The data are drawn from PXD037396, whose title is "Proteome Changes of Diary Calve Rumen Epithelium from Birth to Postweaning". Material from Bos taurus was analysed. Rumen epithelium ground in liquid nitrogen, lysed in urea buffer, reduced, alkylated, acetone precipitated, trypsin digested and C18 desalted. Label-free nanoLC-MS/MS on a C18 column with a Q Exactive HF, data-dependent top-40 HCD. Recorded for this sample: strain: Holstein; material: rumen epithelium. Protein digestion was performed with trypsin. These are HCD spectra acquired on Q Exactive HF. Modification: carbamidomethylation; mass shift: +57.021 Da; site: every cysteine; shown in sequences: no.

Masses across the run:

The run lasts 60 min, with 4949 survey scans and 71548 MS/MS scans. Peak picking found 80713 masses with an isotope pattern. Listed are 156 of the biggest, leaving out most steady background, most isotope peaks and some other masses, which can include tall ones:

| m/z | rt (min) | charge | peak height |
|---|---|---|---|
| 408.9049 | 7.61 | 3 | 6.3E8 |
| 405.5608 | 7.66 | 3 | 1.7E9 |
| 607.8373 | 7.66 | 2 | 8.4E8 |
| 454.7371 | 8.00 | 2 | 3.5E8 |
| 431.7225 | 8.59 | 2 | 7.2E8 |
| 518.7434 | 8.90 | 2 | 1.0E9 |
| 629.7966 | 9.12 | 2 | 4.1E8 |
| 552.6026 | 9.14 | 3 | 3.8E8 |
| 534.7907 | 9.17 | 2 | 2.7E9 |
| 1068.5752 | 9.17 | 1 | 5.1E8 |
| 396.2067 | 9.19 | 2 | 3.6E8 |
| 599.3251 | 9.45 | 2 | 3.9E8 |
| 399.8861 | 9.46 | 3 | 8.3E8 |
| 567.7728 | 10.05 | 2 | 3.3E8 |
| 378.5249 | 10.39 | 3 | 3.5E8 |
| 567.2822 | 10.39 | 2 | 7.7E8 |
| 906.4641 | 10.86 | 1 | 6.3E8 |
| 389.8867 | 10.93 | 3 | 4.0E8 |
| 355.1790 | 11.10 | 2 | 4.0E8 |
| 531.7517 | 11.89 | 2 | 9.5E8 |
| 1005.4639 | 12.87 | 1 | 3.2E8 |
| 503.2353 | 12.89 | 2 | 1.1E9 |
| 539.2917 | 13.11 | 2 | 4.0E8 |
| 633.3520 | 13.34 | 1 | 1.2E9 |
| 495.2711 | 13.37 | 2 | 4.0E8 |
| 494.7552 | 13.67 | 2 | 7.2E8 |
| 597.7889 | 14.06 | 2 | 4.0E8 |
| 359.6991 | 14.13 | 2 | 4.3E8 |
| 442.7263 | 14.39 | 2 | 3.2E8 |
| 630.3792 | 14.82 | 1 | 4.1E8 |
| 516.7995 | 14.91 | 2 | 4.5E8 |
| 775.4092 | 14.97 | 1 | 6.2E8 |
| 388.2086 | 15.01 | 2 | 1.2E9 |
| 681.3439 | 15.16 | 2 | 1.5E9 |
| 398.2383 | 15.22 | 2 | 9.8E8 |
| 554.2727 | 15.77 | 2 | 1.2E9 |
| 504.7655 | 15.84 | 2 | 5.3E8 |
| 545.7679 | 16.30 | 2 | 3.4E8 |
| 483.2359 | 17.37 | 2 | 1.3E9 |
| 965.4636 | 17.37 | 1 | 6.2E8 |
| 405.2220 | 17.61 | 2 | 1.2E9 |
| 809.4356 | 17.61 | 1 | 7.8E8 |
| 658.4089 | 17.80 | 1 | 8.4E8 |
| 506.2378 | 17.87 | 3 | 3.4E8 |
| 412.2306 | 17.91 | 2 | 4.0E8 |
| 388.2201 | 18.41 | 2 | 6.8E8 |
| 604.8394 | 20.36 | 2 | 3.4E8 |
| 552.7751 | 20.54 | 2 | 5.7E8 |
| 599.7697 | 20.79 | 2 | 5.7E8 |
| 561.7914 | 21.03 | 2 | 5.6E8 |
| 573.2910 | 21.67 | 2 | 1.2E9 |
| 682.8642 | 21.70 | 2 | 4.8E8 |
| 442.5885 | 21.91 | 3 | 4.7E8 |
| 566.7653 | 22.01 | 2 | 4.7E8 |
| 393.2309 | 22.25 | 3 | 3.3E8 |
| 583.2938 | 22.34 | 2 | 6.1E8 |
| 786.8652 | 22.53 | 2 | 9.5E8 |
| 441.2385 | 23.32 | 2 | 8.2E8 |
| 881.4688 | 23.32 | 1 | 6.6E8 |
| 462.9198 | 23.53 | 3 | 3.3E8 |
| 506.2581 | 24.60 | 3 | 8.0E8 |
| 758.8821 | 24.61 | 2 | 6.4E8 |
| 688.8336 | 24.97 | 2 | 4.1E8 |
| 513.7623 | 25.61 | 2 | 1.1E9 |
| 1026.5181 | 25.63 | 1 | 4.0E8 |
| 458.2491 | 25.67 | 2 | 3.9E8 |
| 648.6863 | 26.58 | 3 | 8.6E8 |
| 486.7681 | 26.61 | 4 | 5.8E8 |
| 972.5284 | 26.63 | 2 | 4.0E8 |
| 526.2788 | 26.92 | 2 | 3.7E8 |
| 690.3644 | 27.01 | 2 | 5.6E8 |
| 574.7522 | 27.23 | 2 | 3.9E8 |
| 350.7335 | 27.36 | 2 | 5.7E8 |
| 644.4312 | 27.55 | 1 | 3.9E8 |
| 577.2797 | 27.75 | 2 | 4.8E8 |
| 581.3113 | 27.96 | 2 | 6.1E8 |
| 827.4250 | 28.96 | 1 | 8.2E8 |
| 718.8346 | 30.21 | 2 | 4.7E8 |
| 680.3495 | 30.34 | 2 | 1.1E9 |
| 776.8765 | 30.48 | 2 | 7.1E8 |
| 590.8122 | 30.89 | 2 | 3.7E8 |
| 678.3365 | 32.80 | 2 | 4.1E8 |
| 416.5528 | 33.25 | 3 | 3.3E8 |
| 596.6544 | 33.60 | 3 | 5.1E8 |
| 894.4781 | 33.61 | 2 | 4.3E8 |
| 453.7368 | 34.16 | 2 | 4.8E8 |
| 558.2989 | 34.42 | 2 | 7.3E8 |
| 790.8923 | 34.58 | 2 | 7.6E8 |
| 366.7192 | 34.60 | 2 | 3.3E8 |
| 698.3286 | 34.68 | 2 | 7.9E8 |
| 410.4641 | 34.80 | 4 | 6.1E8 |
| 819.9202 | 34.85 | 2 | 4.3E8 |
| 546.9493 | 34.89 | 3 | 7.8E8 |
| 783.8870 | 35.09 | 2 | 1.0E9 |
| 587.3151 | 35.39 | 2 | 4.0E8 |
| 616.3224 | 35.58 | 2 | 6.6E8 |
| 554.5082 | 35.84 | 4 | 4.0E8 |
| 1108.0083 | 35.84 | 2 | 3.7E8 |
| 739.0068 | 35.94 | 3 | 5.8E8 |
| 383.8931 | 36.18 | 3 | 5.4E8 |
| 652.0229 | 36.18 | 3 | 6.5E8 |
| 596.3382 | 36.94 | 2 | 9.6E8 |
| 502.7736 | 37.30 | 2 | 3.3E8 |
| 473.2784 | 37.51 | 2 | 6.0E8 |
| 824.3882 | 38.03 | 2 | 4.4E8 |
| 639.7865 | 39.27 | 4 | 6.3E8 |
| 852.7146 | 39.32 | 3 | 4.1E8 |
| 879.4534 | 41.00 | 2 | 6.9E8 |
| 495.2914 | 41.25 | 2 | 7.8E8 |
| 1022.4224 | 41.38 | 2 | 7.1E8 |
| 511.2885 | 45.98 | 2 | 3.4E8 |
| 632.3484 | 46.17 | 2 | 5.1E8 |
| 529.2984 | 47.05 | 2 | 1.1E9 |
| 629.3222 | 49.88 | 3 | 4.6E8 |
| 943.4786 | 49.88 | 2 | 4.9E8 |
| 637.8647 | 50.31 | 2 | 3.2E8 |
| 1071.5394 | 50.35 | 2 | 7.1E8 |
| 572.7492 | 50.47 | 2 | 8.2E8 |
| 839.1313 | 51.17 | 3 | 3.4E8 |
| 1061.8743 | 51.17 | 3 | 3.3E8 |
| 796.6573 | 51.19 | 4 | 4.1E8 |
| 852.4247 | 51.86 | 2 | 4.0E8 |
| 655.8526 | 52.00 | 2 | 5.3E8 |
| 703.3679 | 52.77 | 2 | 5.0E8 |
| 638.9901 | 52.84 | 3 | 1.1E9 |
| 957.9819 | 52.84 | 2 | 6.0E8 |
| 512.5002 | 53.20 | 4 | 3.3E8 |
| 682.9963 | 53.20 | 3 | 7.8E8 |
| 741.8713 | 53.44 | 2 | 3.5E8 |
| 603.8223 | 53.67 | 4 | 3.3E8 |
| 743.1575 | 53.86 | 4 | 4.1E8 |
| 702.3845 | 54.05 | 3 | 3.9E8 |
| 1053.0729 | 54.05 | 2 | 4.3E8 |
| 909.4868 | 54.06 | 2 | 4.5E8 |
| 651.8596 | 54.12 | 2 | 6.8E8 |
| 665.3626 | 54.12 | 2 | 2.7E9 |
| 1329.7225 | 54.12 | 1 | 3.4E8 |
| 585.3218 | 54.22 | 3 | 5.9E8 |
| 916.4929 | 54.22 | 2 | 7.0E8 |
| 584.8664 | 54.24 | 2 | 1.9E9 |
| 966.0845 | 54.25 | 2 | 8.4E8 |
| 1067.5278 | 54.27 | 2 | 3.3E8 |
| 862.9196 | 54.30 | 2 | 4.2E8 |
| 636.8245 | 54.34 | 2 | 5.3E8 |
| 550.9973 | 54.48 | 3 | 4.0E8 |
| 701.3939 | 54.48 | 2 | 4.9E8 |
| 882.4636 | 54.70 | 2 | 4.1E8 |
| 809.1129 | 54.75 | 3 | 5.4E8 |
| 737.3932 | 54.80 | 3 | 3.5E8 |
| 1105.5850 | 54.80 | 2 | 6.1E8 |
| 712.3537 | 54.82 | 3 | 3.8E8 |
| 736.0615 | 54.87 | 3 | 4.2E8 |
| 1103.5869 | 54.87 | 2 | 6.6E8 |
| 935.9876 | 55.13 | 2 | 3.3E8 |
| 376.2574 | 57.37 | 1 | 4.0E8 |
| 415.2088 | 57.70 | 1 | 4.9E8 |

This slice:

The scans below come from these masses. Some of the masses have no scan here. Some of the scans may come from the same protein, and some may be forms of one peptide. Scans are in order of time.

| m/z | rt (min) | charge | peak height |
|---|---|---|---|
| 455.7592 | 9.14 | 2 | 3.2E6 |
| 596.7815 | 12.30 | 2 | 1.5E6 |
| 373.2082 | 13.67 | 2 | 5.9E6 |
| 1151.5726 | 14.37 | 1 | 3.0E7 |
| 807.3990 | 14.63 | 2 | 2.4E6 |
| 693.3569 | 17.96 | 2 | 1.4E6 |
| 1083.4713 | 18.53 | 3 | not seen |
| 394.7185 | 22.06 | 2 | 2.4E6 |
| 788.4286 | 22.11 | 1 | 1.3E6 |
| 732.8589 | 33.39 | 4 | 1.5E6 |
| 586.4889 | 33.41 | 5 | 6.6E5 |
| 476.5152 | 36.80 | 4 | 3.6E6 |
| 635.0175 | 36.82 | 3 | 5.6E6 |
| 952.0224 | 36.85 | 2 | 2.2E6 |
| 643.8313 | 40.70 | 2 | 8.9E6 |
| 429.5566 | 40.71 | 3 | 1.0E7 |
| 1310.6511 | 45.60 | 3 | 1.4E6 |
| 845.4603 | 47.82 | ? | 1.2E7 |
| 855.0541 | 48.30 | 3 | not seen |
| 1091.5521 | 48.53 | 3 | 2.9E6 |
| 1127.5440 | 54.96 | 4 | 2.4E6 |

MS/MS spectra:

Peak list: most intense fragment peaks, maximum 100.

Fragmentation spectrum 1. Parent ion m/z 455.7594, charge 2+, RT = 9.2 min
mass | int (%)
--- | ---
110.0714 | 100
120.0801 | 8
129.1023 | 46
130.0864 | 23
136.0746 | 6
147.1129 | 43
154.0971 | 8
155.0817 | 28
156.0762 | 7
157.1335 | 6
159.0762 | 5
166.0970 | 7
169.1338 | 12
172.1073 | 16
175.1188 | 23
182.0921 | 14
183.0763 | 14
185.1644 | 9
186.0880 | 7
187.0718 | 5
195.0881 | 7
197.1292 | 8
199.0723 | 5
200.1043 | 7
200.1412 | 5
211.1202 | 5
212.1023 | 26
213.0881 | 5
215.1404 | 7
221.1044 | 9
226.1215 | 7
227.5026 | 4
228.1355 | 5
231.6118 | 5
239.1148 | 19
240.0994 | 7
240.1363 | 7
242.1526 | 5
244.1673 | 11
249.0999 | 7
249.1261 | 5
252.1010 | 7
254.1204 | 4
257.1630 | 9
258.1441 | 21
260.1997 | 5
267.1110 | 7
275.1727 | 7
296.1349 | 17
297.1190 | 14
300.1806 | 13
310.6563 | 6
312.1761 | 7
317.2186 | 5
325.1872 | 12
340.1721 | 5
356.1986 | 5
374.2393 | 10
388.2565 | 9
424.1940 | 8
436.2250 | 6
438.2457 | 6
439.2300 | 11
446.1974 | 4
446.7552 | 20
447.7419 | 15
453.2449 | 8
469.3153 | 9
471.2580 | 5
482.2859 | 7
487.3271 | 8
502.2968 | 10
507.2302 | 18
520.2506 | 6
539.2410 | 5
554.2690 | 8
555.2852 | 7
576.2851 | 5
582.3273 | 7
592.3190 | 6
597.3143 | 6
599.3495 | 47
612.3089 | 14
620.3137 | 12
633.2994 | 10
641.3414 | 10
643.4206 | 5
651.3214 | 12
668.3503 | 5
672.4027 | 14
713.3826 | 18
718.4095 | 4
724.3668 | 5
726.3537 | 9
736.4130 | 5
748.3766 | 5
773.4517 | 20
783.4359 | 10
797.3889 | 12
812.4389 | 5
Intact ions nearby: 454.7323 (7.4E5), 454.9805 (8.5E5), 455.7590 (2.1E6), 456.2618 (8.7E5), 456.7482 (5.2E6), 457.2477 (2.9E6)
Ions assigned:
- y1 +K, 147.11
- y2 +L, 260.20
- y3 +G, 317.22
- y4 +G, 374.24
- y5 +I, 487.33
- y5^2, 244.17
- y7 +GQ, 672.40
- y8 +T, 773.45
- b2 +HT, 239.11
- b3 +G, 296.13
- b4 +Q, 424.19
- b7 +IGG, 651.32
- y1-18, 129.10
- y1-17, 130.09
- b2-18, 221.10
- b5-17, 520.25
- b6-18, 576.29
- a2, 211.12
- precursor-18^2, 446.76
- int. IGG, 228.14
- immonium H, 110.07
Proposed peptides:
1) HTGQIGGLK: confident

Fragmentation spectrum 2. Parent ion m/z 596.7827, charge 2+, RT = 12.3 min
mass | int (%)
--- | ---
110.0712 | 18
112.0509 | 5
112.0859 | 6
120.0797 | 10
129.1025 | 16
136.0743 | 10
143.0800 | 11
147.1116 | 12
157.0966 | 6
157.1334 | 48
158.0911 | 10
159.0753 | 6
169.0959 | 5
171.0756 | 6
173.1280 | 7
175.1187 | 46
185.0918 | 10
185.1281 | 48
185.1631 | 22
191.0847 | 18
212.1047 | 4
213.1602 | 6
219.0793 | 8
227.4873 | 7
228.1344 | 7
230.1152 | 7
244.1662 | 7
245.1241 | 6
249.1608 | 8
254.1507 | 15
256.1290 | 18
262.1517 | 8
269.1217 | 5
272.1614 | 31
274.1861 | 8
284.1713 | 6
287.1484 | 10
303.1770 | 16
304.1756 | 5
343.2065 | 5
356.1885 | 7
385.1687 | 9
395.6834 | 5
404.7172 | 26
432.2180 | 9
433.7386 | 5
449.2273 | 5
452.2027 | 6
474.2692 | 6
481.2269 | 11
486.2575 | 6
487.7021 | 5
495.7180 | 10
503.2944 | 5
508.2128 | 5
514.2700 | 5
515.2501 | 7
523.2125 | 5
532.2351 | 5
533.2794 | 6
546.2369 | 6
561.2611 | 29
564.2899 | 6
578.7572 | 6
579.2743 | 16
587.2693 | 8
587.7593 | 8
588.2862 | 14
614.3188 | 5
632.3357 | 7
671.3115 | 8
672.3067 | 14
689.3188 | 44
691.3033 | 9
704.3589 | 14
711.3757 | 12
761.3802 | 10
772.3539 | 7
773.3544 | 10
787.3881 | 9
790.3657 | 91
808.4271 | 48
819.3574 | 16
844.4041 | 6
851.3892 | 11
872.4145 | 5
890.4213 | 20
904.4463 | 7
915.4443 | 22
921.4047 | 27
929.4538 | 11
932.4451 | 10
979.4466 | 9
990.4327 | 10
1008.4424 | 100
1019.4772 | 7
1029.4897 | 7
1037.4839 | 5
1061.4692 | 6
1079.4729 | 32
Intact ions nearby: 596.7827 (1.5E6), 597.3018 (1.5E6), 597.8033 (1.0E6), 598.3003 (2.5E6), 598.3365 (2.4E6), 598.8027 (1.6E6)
Ions assigned:
- y1 +R, 175.12
- y2 +Q, 303.18
- y3 +E, 432.22
- y4 +E, 561.26
- y5 +Q, 689.32
- y6 +T, 790.37
- y6^2, 395.68
- y7 +M, 921.40
- y8 +S, 1008.44
- y9 +A, 1079.47
- b2 +LA, 185.13
- b3 +S, 272.16
- y1-17, 158.09
- y5-18, 671.31
- y6-18, 772.35
- y7-18^2, 452.20
- y8-18, 990.43
- y8-18^2, 495.72
- y9-18, 1061.47
- b3-18, 254.15
- a2, 157.13
- a3, 244.17
- int. AS, 159.08
- int. SM-28, 191.08
- int. SM, 219.08
- immonium R-17, 112.09
Proposed peptides:
1) LASMTQEEQR: confident

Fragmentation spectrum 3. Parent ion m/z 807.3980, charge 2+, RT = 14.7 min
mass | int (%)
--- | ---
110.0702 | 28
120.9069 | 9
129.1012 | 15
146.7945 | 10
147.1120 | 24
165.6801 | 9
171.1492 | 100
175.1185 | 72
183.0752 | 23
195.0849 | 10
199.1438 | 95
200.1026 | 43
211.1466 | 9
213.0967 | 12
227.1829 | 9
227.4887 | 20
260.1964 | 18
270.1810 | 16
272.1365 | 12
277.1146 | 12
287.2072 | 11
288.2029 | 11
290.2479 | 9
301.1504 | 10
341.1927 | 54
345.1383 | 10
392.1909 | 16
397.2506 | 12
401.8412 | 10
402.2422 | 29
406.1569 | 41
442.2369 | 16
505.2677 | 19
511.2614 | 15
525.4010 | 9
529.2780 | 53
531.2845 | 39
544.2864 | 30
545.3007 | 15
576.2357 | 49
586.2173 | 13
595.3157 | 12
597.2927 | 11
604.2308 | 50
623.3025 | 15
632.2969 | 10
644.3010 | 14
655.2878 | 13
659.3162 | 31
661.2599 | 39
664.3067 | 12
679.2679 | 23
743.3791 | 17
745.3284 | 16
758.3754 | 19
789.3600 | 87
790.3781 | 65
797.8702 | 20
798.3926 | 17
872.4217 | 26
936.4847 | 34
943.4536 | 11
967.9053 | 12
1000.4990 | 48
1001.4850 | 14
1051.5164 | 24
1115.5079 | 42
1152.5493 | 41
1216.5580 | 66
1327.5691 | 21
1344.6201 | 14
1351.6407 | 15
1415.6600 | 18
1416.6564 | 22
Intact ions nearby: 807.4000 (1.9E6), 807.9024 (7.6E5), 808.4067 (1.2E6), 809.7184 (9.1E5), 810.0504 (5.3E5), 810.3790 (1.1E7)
Ions assigned:
- y1 +K, 147.11
- y2 +L, 260.20
- y3 +H, 397.25
- y4 +M[+15.9949], 544.29
- y5 +D, 659.32
- y6 +V, 758.38
- y7 +N, 872.42
- y8 +A, 943.45
- y9 +G, 1000.50
- y10 +D, 1115.51
- y11 +T, 1216.56
- y12 +Q, 1344.62
- y13 +A, 1415.66
- b2 +VV, 199.14
- b3 +A, 270.18
- y1-18, 129.10
- y5-64, 595.32
- y9-64, 936.48
- y10-64, 1051.52
- y12-17, 1327.57
- y12-17^2, 664.31
- b6-17, 597.29
- a2, 171.15
- precursor-18^2, 798.39
- int. AQT, 301.15
- int. QTD, 345.14
- immonium H, 110.07
- y13 13C, 1416.66
Proposed peptides:
1) VVAQTDGANVDM[+15.9949]HLK: confident

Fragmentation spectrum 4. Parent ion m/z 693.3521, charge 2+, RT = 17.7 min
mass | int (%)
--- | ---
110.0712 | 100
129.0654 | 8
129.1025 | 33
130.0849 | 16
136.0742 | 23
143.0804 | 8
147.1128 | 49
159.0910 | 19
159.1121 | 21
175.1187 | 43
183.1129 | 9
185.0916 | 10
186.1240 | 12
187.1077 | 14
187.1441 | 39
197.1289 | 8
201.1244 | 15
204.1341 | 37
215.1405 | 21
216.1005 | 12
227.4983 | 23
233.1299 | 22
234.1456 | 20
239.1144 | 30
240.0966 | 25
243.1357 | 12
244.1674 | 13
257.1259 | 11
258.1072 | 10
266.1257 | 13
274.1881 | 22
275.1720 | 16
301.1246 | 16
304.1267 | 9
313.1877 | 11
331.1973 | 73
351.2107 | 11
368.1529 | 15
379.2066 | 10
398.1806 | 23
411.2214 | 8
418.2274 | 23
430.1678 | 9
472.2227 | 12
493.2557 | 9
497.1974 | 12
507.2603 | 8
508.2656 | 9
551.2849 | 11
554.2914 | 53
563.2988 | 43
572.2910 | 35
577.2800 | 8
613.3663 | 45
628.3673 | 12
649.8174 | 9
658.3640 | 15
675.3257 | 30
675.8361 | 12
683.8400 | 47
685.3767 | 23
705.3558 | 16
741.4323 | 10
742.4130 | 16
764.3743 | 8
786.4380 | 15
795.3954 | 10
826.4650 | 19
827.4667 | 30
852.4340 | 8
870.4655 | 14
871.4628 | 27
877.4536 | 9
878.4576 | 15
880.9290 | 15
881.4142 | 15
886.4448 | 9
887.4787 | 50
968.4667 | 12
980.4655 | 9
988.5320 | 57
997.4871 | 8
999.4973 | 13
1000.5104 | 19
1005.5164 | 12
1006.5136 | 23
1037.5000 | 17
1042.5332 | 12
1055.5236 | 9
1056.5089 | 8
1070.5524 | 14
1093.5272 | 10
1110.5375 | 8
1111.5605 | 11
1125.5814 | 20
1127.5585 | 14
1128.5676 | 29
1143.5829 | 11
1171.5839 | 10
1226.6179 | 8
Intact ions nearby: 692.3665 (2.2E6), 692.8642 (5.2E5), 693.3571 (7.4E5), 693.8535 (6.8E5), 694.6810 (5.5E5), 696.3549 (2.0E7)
Ions assigned:
- y1 +K, 147.11
- y2 +S, 234.15
- y3 +P, 331.20
- y4 +S, 418.23
- y6 +PL, 628.37
- y7 +G, 685.38
- y8 +T, 786.44
- y9 +T, 887.48
- y10 +T, 988.53
- y11 +H, 1125.58
- y11^2, 563.30
- b3 +PYH, 398.18
- b9, 968.47
- b10 +S, 1055.52
- y1-18, 129.10
- y1-17, 130.08
- y3-18, 313.19
- y9-17, 870.47
- y11-18^2, 554.29
- b10-18, 1037.50
- a2, 233.13
- immonium H, 110.07
- immonium Y, 136.07
Proposed peptides:
1) PYHTTTGPLSPSK: confident

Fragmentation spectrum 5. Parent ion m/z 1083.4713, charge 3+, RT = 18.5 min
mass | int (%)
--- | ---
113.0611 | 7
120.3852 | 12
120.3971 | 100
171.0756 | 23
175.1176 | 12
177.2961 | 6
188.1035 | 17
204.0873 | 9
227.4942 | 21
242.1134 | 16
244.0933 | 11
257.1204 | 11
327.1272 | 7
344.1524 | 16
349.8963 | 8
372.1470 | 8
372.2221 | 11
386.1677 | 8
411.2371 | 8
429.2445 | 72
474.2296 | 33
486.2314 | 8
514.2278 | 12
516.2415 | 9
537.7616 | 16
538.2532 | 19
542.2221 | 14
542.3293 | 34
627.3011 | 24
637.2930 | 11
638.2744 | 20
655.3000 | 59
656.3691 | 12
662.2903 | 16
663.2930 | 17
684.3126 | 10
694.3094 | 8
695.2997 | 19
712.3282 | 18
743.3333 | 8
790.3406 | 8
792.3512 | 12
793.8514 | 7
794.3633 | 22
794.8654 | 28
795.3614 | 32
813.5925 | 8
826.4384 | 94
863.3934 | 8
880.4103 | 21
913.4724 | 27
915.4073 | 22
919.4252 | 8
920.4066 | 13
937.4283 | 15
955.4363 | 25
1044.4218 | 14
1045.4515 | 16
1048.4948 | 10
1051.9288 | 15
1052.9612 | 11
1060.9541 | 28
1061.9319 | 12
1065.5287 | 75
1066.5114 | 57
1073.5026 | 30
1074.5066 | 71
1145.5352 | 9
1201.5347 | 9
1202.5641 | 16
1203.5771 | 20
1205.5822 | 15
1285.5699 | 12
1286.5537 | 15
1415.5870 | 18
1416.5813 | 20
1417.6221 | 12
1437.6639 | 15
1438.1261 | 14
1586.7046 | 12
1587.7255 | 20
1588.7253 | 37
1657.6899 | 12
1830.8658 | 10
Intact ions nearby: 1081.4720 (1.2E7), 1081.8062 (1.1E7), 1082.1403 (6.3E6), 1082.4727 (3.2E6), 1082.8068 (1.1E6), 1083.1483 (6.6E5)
Ions assigned: none made
Proposed peptides: no confident match

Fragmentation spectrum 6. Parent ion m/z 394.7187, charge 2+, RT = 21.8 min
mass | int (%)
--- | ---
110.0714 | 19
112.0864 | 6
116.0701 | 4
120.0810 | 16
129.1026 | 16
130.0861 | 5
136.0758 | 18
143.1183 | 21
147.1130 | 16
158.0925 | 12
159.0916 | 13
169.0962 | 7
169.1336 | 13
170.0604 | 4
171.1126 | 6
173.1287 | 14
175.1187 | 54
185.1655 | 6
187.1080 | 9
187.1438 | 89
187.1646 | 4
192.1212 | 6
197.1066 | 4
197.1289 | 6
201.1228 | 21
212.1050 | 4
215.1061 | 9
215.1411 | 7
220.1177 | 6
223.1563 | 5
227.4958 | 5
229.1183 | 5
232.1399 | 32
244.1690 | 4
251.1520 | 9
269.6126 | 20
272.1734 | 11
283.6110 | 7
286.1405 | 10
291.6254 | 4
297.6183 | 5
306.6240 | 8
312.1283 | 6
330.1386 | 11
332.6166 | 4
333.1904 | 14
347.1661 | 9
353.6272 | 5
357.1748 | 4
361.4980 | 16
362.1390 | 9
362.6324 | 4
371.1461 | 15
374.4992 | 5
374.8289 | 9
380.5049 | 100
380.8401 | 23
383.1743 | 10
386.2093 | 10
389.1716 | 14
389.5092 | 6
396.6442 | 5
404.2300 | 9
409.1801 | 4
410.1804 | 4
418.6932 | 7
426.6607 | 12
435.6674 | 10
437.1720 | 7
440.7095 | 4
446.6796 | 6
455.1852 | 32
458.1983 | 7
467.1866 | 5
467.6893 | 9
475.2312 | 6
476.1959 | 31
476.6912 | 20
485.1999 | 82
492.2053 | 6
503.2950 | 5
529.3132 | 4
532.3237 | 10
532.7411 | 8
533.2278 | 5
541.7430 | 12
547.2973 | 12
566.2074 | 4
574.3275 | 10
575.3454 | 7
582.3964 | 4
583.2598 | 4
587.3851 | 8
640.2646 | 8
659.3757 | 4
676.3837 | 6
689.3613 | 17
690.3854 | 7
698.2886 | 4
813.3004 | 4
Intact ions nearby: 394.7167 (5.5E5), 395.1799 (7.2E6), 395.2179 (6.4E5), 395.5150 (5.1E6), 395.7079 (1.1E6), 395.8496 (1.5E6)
Ions assigned:
- y1 +K, 147.11
- y2 +W, 333.19
- y3 +A, 404.23
- y4 +V, 503.30
- y5 +A, 574.33
- y6 +D, 689.36
- b2 +VD, 215.11
- b3 +A, 286.14
- y1-18, 129.10
- y1-17, 130.09
- a2, 187.11
- precursor-17^2, 386.21
- immonium W, 159.09
Proposed peptides:
1) VDAVAWK: probable

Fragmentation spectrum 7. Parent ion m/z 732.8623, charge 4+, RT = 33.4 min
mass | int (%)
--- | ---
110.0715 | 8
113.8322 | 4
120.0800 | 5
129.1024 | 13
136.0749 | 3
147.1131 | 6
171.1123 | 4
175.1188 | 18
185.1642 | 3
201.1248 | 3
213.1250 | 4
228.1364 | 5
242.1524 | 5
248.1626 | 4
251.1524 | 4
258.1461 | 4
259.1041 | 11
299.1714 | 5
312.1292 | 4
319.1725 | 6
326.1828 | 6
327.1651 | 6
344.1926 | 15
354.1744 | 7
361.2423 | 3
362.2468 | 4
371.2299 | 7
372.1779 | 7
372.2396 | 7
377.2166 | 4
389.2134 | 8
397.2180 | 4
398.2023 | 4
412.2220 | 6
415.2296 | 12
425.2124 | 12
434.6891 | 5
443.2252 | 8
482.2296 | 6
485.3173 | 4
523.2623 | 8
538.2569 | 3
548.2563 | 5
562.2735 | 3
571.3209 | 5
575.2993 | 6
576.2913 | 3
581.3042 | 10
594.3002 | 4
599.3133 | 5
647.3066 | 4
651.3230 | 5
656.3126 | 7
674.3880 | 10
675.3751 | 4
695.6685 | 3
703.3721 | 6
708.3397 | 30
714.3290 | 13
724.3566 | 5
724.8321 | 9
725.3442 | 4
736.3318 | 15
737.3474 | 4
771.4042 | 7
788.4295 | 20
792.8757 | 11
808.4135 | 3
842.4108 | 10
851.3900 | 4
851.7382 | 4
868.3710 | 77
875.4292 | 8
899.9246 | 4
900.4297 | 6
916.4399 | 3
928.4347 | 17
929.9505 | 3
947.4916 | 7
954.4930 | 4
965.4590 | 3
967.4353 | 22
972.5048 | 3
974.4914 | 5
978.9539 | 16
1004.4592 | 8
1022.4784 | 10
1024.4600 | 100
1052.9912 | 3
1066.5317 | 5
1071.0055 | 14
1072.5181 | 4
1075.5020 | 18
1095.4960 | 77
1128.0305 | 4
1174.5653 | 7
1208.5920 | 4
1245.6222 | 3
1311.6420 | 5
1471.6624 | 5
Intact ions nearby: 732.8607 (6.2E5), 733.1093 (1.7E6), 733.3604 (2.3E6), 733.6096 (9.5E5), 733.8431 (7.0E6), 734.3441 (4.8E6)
Ions assigned:
- y1 +R, 175.12
- y3 +VD, 389.21
- y6 +KAD, 703.37
- y8 +GD, 875.43
- y9 +E, 1004.46
- y10 +A, 1075.50
- y10^2, 538.26
- y11 +V, 1174.57
- y12 +H, 1311.64
- y12^2, 656.31
- y13 +C, 1471.66
- y13^2, 736.33
- y14^2 +I, 792.88
- y15^2 +V, 842.41
- y16^2 +D, 899.92
- y17^2 +G, 928.43
- y18^2 +T, 978.95
- y19^2 +S, 1022.48
- y20^2 +P, 1071.01
- y20^3, 714.33
- y21^2 +N, 1128.03
- y24^3 +PTV, 851.39
- y25^3 +F, 900.43
- b3 +KTF, 377.22
- b6 +PTV, 674.39
- b7 +N, 788.43
- b9 +PS, 972.50
- b12 +TGD, 1245.62
- y12-18^2, 647.31
- b2-17, 213.13
- b7-17, 771.40
- b9-18, 954.49
- int. VNPS, 398.20
- int. PTVN, 412.22
- immonium H, 110.07
- immonium F, 120.08
Proposed peptides:
1) KTFPTVNPSTGDVICHVAEGDKADVDR: confident

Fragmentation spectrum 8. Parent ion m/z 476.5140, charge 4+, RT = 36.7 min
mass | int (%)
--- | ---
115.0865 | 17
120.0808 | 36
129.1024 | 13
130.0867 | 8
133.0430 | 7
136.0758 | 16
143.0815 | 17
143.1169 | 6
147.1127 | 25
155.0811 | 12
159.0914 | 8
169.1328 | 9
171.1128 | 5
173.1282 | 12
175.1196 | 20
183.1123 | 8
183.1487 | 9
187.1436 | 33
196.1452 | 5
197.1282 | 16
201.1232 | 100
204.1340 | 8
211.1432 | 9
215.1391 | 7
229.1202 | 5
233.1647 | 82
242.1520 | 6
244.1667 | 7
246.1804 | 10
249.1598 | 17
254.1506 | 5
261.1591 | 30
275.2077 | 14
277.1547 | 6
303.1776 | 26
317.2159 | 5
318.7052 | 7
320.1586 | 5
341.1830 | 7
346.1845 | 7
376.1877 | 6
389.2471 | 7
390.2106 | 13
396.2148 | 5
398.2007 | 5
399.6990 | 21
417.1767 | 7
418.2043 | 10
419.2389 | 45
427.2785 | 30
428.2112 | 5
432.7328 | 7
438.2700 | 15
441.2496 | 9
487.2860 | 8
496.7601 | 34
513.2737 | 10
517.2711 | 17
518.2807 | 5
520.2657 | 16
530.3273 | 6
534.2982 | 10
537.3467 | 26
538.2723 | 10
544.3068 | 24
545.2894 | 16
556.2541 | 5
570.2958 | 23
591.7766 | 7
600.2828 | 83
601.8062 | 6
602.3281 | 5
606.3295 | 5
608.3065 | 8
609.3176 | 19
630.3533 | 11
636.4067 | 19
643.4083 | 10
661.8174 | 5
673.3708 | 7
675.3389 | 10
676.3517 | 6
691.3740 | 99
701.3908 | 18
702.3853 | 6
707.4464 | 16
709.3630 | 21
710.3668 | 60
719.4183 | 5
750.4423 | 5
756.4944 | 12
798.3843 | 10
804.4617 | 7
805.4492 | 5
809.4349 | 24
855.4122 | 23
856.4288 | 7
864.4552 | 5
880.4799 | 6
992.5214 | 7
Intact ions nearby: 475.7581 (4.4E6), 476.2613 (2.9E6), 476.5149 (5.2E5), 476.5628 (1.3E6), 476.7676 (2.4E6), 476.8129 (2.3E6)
Ions assigned:
- y1 +R, 175.12
- y2 +Q, 303.18
- y3 +D, 418.20
- y4 +V, 517.27
- y5 +I, 630.35
- y6 +A, 701.39
- b7^2, 376.19
- b8 +L, 864.46
- b8^2, 432.73
- b9 +Q, 992.52
- b9^2, 496.76
- b10^2 +P, 545.29
- b15^3, 534.30
Proposed peptides:
1) KLDAGHELQPLAIVDQR: probable

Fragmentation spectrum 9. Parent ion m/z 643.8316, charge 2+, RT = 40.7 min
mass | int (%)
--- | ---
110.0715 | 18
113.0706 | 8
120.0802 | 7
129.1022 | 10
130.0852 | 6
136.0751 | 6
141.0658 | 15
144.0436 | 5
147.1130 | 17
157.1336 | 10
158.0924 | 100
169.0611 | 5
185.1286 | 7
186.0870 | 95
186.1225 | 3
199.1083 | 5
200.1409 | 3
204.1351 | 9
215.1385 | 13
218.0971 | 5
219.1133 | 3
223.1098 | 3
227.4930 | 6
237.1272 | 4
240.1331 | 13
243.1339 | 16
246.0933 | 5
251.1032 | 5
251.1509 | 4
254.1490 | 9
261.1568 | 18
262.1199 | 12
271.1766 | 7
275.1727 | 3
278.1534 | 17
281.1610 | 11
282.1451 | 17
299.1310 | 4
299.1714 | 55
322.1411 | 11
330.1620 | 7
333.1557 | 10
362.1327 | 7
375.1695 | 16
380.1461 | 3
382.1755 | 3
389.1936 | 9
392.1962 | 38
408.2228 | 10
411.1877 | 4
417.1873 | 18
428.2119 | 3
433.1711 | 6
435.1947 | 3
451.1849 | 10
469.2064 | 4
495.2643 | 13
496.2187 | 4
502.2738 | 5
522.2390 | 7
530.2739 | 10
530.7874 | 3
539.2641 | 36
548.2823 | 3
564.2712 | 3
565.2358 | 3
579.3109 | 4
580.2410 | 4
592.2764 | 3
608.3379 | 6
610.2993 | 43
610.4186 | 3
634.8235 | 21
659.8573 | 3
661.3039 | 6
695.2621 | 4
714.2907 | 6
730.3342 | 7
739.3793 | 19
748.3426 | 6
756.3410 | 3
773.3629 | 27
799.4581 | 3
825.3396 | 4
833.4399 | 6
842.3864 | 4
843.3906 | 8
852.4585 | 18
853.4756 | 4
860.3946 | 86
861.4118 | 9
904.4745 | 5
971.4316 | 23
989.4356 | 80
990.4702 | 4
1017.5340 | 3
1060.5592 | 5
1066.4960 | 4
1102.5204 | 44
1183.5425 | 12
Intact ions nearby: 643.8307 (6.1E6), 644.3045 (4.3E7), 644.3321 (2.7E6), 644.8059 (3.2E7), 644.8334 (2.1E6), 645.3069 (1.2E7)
Ions assigned:
- y1 +K, 147.11
- y2 +G, 204.14
- y3 +G, 261.16
- y4 +F, 408.22
- y6 +SL, 608.34
- y7 +M, 739.38
- y8 +L, 852.46
- y9^2 +H, 495.26
- y10 +A, 1060.56
- y10^2, 530.79
- y11^2 +P, 579.31
- b4, 435.19
- b5 +L, 548.28
- y1-18, 129.10
- y1-17, 130.09
- y2-18, 186.12
- b4-18, 417.19
- b5-18, 530.27
- b6-18, 661.30
- b7-18, 748.34
- a2, 199.11
- precursor-18^2, 634.82
- immonium H, 110.07
- immonium F, 120.08
Proposed peptides:
1) EPAHLMSLFGGK: confident

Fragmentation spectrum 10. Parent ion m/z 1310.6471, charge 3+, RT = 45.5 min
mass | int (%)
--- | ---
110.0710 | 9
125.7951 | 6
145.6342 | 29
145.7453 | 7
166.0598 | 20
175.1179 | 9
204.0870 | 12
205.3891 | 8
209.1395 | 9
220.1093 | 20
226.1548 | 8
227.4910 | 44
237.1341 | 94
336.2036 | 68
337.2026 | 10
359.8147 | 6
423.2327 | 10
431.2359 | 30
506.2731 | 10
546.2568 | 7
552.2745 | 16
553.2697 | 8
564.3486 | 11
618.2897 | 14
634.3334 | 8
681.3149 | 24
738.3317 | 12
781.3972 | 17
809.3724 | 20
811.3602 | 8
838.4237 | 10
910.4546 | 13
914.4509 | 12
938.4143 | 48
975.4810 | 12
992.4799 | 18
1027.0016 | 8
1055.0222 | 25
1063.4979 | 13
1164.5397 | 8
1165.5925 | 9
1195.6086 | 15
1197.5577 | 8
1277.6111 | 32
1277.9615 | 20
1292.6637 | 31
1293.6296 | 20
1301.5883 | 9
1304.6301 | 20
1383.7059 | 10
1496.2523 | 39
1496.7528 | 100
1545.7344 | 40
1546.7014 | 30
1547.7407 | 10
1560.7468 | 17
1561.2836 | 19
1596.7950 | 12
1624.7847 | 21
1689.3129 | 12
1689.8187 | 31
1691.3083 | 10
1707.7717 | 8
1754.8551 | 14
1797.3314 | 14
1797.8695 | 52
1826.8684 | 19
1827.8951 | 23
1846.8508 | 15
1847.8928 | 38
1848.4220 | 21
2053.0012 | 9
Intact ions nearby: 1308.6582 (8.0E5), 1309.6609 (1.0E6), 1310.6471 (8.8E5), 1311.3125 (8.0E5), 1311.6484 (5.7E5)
Ions assigned: none made
Proposed peptides: no reliable match

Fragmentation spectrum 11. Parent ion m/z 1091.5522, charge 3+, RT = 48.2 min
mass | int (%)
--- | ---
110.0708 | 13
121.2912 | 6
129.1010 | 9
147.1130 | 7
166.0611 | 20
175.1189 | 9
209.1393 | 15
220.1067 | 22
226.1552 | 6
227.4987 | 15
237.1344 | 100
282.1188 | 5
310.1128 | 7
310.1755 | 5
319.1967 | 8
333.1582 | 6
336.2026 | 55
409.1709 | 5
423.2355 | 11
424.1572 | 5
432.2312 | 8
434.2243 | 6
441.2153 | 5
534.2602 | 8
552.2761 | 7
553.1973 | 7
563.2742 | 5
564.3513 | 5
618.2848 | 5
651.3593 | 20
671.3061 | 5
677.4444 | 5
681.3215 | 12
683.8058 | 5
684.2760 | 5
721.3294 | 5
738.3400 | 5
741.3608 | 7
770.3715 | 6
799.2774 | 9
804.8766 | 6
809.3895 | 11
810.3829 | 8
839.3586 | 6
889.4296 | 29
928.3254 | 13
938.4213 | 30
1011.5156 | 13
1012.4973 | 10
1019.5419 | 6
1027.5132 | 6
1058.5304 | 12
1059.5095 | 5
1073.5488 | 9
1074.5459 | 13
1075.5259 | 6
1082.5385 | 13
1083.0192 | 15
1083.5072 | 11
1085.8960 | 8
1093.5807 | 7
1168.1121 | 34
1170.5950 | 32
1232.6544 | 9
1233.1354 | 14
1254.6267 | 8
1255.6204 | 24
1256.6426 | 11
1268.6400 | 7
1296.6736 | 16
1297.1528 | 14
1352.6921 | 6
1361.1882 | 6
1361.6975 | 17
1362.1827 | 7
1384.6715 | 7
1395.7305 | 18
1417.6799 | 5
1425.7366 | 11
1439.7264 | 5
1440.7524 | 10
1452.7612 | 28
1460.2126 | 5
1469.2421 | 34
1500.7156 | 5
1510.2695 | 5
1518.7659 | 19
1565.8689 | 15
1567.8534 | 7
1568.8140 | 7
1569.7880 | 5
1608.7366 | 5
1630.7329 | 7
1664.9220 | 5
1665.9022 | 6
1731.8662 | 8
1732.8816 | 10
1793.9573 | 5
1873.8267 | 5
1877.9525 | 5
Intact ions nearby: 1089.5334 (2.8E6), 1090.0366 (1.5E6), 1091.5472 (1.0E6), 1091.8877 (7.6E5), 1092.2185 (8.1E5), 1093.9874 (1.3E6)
Ions assigned:
- y1 +K, 147.11
- y3 +TA, 319.20
- y4 +D, 434.22
- y5 +E, 563.27
- y7 +GT, 721.33
- y9 +PA, 889.43
- y11 +AL, 1073.55
- y12 +P, 1170.60
- y14 +PK, 1395.73
- y15 +G, 1452.76
- y16 +L, 1565.87
- y17 +V, 1664.92
- y18 +E, 1793.96
- y20^2 +ML, 1019.54
- y23^2 +PEA, 1168.11
- y24^2 +E, 1232.65
- y26^2 +GA, 1296.67
- y27^2 +E, 1361.19
- y29^2 +SE, 1469.24
- y30^2 +V, 1518.77
- y31^3 +H, 1058.53
- b2 +VH, 237.13
- b3 +V, 336.20
- b4 +S, 423.24
- b5 +E, 552.28
- b6 +E, 681.32
- b7 +G, 738.34
- b8 +A, 809.39
- b9 +E, 938.42
- b12^2 +PEA, 618.28
- b13^2 +M, 683.81
- b15 +LE, 1608.74
- b15^2, 804.88
- y1-18, 129.10
- y27-17^2, 1352.69
- y29-18^2, 1460.21
- y30-17^2, 1510.27
- b5-18, 534.26
- a2, 209.14
- precursor-17^3, 1085.90
- int. PK, 226.16
- int. PEAMLE, 671.31
- immonium H, 110.07
- y27^2 13C, 1361.70
Proposed peptides:
1) VHVSEEGAEPEAMLEVLGPKPALPAGTEDTAK: confident

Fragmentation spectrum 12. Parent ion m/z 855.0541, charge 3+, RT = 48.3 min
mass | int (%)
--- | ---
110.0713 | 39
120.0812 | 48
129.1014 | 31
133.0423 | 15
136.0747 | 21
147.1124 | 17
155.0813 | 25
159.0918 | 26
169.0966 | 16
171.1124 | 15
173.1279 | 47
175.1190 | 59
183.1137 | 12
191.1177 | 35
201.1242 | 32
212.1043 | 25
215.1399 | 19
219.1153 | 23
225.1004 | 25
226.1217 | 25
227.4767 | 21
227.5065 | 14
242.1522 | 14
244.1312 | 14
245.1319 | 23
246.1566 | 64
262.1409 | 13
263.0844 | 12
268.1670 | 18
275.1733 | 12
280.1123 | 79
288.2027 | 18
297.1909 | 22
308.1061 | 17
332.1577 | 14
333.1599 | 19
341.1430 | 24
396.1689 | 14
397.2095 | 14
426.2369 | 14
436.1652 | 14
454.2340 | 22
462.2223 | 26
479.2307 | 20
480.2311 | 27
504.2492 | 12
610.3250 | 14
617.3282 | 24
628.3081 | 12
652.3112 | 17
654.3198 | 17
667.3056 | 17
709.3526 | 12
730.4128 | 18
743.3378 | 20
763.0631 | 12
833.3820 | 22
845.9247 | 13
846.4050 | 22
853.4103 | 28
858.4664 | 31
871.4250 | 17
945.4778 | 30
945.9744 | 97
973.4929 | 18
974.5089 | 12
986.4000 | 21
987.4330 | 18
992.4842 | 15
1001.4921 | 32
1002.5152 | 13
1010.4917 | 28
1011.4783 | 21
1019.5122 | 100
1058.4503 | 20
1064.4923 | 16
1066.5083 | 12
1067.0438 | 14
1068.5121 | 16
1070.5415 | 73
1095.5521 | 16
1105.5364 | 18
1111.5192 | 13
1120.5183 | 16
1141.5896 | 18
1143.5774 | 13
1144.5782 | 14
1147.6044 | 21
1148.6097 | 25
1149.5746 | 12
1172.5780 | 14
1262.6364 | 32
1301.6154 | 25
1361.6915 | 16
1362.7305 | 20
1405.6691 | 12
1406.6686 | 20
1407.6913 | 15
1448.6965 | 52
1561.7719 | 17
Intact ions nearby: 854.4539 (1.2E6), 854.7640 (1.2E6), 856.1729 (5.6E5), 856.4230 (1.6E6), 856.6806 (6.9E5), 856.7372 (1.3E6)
Ions assigned:
- y1 +R, 175.12
- y2 +I, 288.20
- y5 +EAE, 617.33
- y6 +L, 730.41
- y7 +Q, 858.47
- y8 +D, 973.49
- y9 +P, 1070.54
- y10 +A, 1141.59
- y11 +C, 1301.62
- y12 +F, 1448.70
- y13 +I, 1561.77
- y18^2, 1064.49
- b2 +CF, 308.11
- b3 +Q, 436.17
- a1, 133.04
- a2, 280.11
- int. PDQ, 341.14
- immonium H, 110.07
- immonium F, 120.08
Proposed peptides:
1) CFQQDDAHIFCAPDQLEAEIR: confident

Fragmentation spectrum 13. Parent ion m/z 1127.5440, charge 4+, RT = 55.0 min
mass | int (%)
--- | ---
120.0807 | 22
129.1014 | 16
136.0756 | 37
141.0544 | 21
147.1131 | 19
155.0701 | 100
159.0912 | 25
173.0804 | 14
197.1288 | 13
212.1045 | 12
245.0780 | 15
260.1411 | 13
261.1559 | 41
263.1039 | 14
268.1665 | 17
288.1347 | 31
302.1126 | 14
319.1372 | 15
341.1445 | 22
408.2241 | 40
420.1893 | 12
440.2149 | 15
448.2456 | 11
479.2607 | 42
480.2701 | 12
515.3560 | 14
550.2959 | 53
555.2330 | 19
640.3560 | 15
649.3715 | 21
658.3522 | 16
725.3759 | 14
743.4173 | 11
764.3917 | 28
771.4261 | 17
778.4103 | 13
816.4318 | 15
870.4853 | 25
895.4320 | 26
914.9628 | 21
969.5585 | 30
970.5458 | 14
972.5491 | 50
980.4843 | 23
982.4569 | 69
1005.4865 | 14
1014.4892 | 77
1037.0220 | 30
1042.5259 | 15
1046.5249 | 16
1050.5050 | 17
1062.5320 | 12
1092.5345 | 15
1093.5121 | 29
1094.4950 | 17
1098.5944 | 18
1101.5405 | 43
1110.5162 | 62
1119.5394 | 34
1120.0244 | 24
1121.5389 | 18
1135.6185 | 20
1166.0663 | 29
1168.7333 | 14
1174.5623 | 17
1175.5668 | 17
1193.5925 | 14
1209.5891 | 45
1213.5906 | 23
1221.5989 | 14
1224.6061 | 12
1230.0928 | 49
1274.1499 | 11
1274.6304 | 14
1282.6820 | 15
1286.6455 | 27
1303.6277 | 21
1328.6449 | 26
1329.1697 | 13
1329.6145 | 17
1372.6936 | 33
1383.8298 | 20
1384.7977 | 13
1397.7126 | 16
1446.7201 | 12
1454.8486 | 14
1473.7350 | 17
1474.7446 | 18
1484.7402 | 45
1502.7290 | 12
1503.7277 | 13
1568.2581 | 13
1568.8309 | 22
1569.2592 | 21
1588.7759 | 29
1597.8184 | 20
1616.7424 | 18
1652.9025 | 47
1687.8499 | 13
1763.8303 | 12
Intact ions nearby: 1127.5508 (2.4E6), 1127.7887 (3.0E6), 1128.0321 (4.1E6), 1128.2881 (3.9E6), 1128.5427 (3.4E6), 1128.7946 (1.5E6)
Ions assigned:
- y1 +K, 147.11
- y2 +N, 261.16
- y3 +F, 408.22
- y4 +A, 479.26
- y5 +A, 550.30
- y6 +V, 649.37
- y7 +D, 764.39
- y8 +M, 895.43
- y9 +S, 982.46
- y10 +Q, 1110.52
- y11 +V, 1209.59
- y14 +DEY, 1616.74
- b6, 771.43
- b7 +V, 870.49
- b8 +V, 969.56
- b9 +E, 1098.59
- b11 +DD, 1328.64
- b13^2 +KV, 778.41
- b16^2 +GTD, 914.96
- b17^2 +M, 980.48
- b18^2 +L, 1037.02
- b19^2 +E, 1101.54
- b20^2 +E, 1166.07
- b21^2 +Q, 1230.09
- b22^2 +I, 1286.65
- b24^2 +TA, 1372.69
- b26^2 +FD, 1503.73
- b27^2 +E, 1568.26
- y1-18, 129.10
- y10-18, 1092.53
- y10-17, 1093.51
- b21-17^2, 1221.60
- int. ED, 245.08
- int. FD, 263.10
- immonium F, 120.08
- immonium Y, 136.08
Proposed peptides:
1) KLQIQCVVEDDKVGTDMLEEQITAFDEYVQSMDVAAFNK: confident
Probable second peptide in the scan: ATLVCLISDFYPGSVTVVWK (2+), giving y9 972.55, y10 1135.62, y11 1282.68, y12 1397.71, y13 1484.74, y14 1597.82

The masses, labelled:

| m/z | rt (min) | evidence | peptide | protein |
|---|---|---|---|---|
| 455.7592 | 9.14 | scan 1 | HTGQIGGLK | TARS2 |
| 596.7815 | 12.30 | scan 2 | LASMTQEEQR | TARS2 |
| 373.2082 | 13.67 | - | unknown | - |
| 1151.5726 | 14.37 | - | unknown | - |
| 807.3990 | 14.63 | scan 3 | VVAQTDGANVDM[+15.9949]HLK | GJA1 |
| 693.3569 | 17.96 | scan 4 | PYHTTTGPLSPSK | GJA1 |
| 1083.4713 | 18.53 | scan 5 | unknown | - |
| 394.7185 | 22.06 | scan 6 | VDAVAWK | TARS2 |
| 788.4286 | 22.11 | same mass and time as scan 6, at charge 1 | VDAVAWK | TARS2 |
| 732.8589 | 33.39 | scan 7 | KTFPTVNPSTGDVICHVAEGDKADVDR | ALDH2 |
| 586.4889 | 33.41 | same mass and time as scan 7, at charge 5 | KTFPTVNPSTGDVICHVAEGDKADVDR | ALDH2 |
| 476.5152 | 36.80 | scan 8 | KLDAGHELQPLAIVDQR | GJA1 |
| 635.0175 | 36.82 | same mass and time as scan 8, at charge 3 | KLDAGHELQPLAIVDQR | GJA1 |
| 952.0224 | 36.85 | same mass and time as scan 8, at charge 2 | KLDAGHELQPLAIVDQR | GJA1 |
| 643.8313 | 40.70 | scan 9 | EPAHLMSLFGGK | GSN |
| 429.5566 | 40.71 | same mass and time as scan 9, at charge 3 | EPAHLMSLFGGK | GSN |
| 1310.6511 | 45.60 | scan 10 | unknown | - |
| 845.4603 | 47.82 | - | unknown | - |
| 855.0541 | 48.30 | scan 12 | CFQQDDAHIFCAPDQLEAEIR | TARS2 |
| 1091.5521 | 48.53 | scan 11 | VHVSEEGAEPEAMLEVLGPKPALPAGTEDTAK | GSN |
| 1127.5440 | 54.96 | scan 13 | KLQIQCVVEDDKVGTDMLEEQITAFDEYVQSMDVAAFNK | EEF1B |

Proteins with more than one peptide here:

- Scans 1, 2, 6 and 12: 4 peptides of Probable threonine--tRNA ligase, cytoplasmic (TARS2, F1MX06). These scans cover residues 50-59, 71-77, 247-255 and 476-496 of its 741 residues.
- Scans 3, 4 and 8: 3 peptides of Gap junction alpha-1 protein (GJA1, P18246). These scans cover residues 115-129, 247-259 and 347-363 of its 383 residues.
- Scans 9 and 11: 2 peptides of Gelsolin (GSN, Q3SX14). These scans cover residues 207-238 and 480-491 of its 731 residues.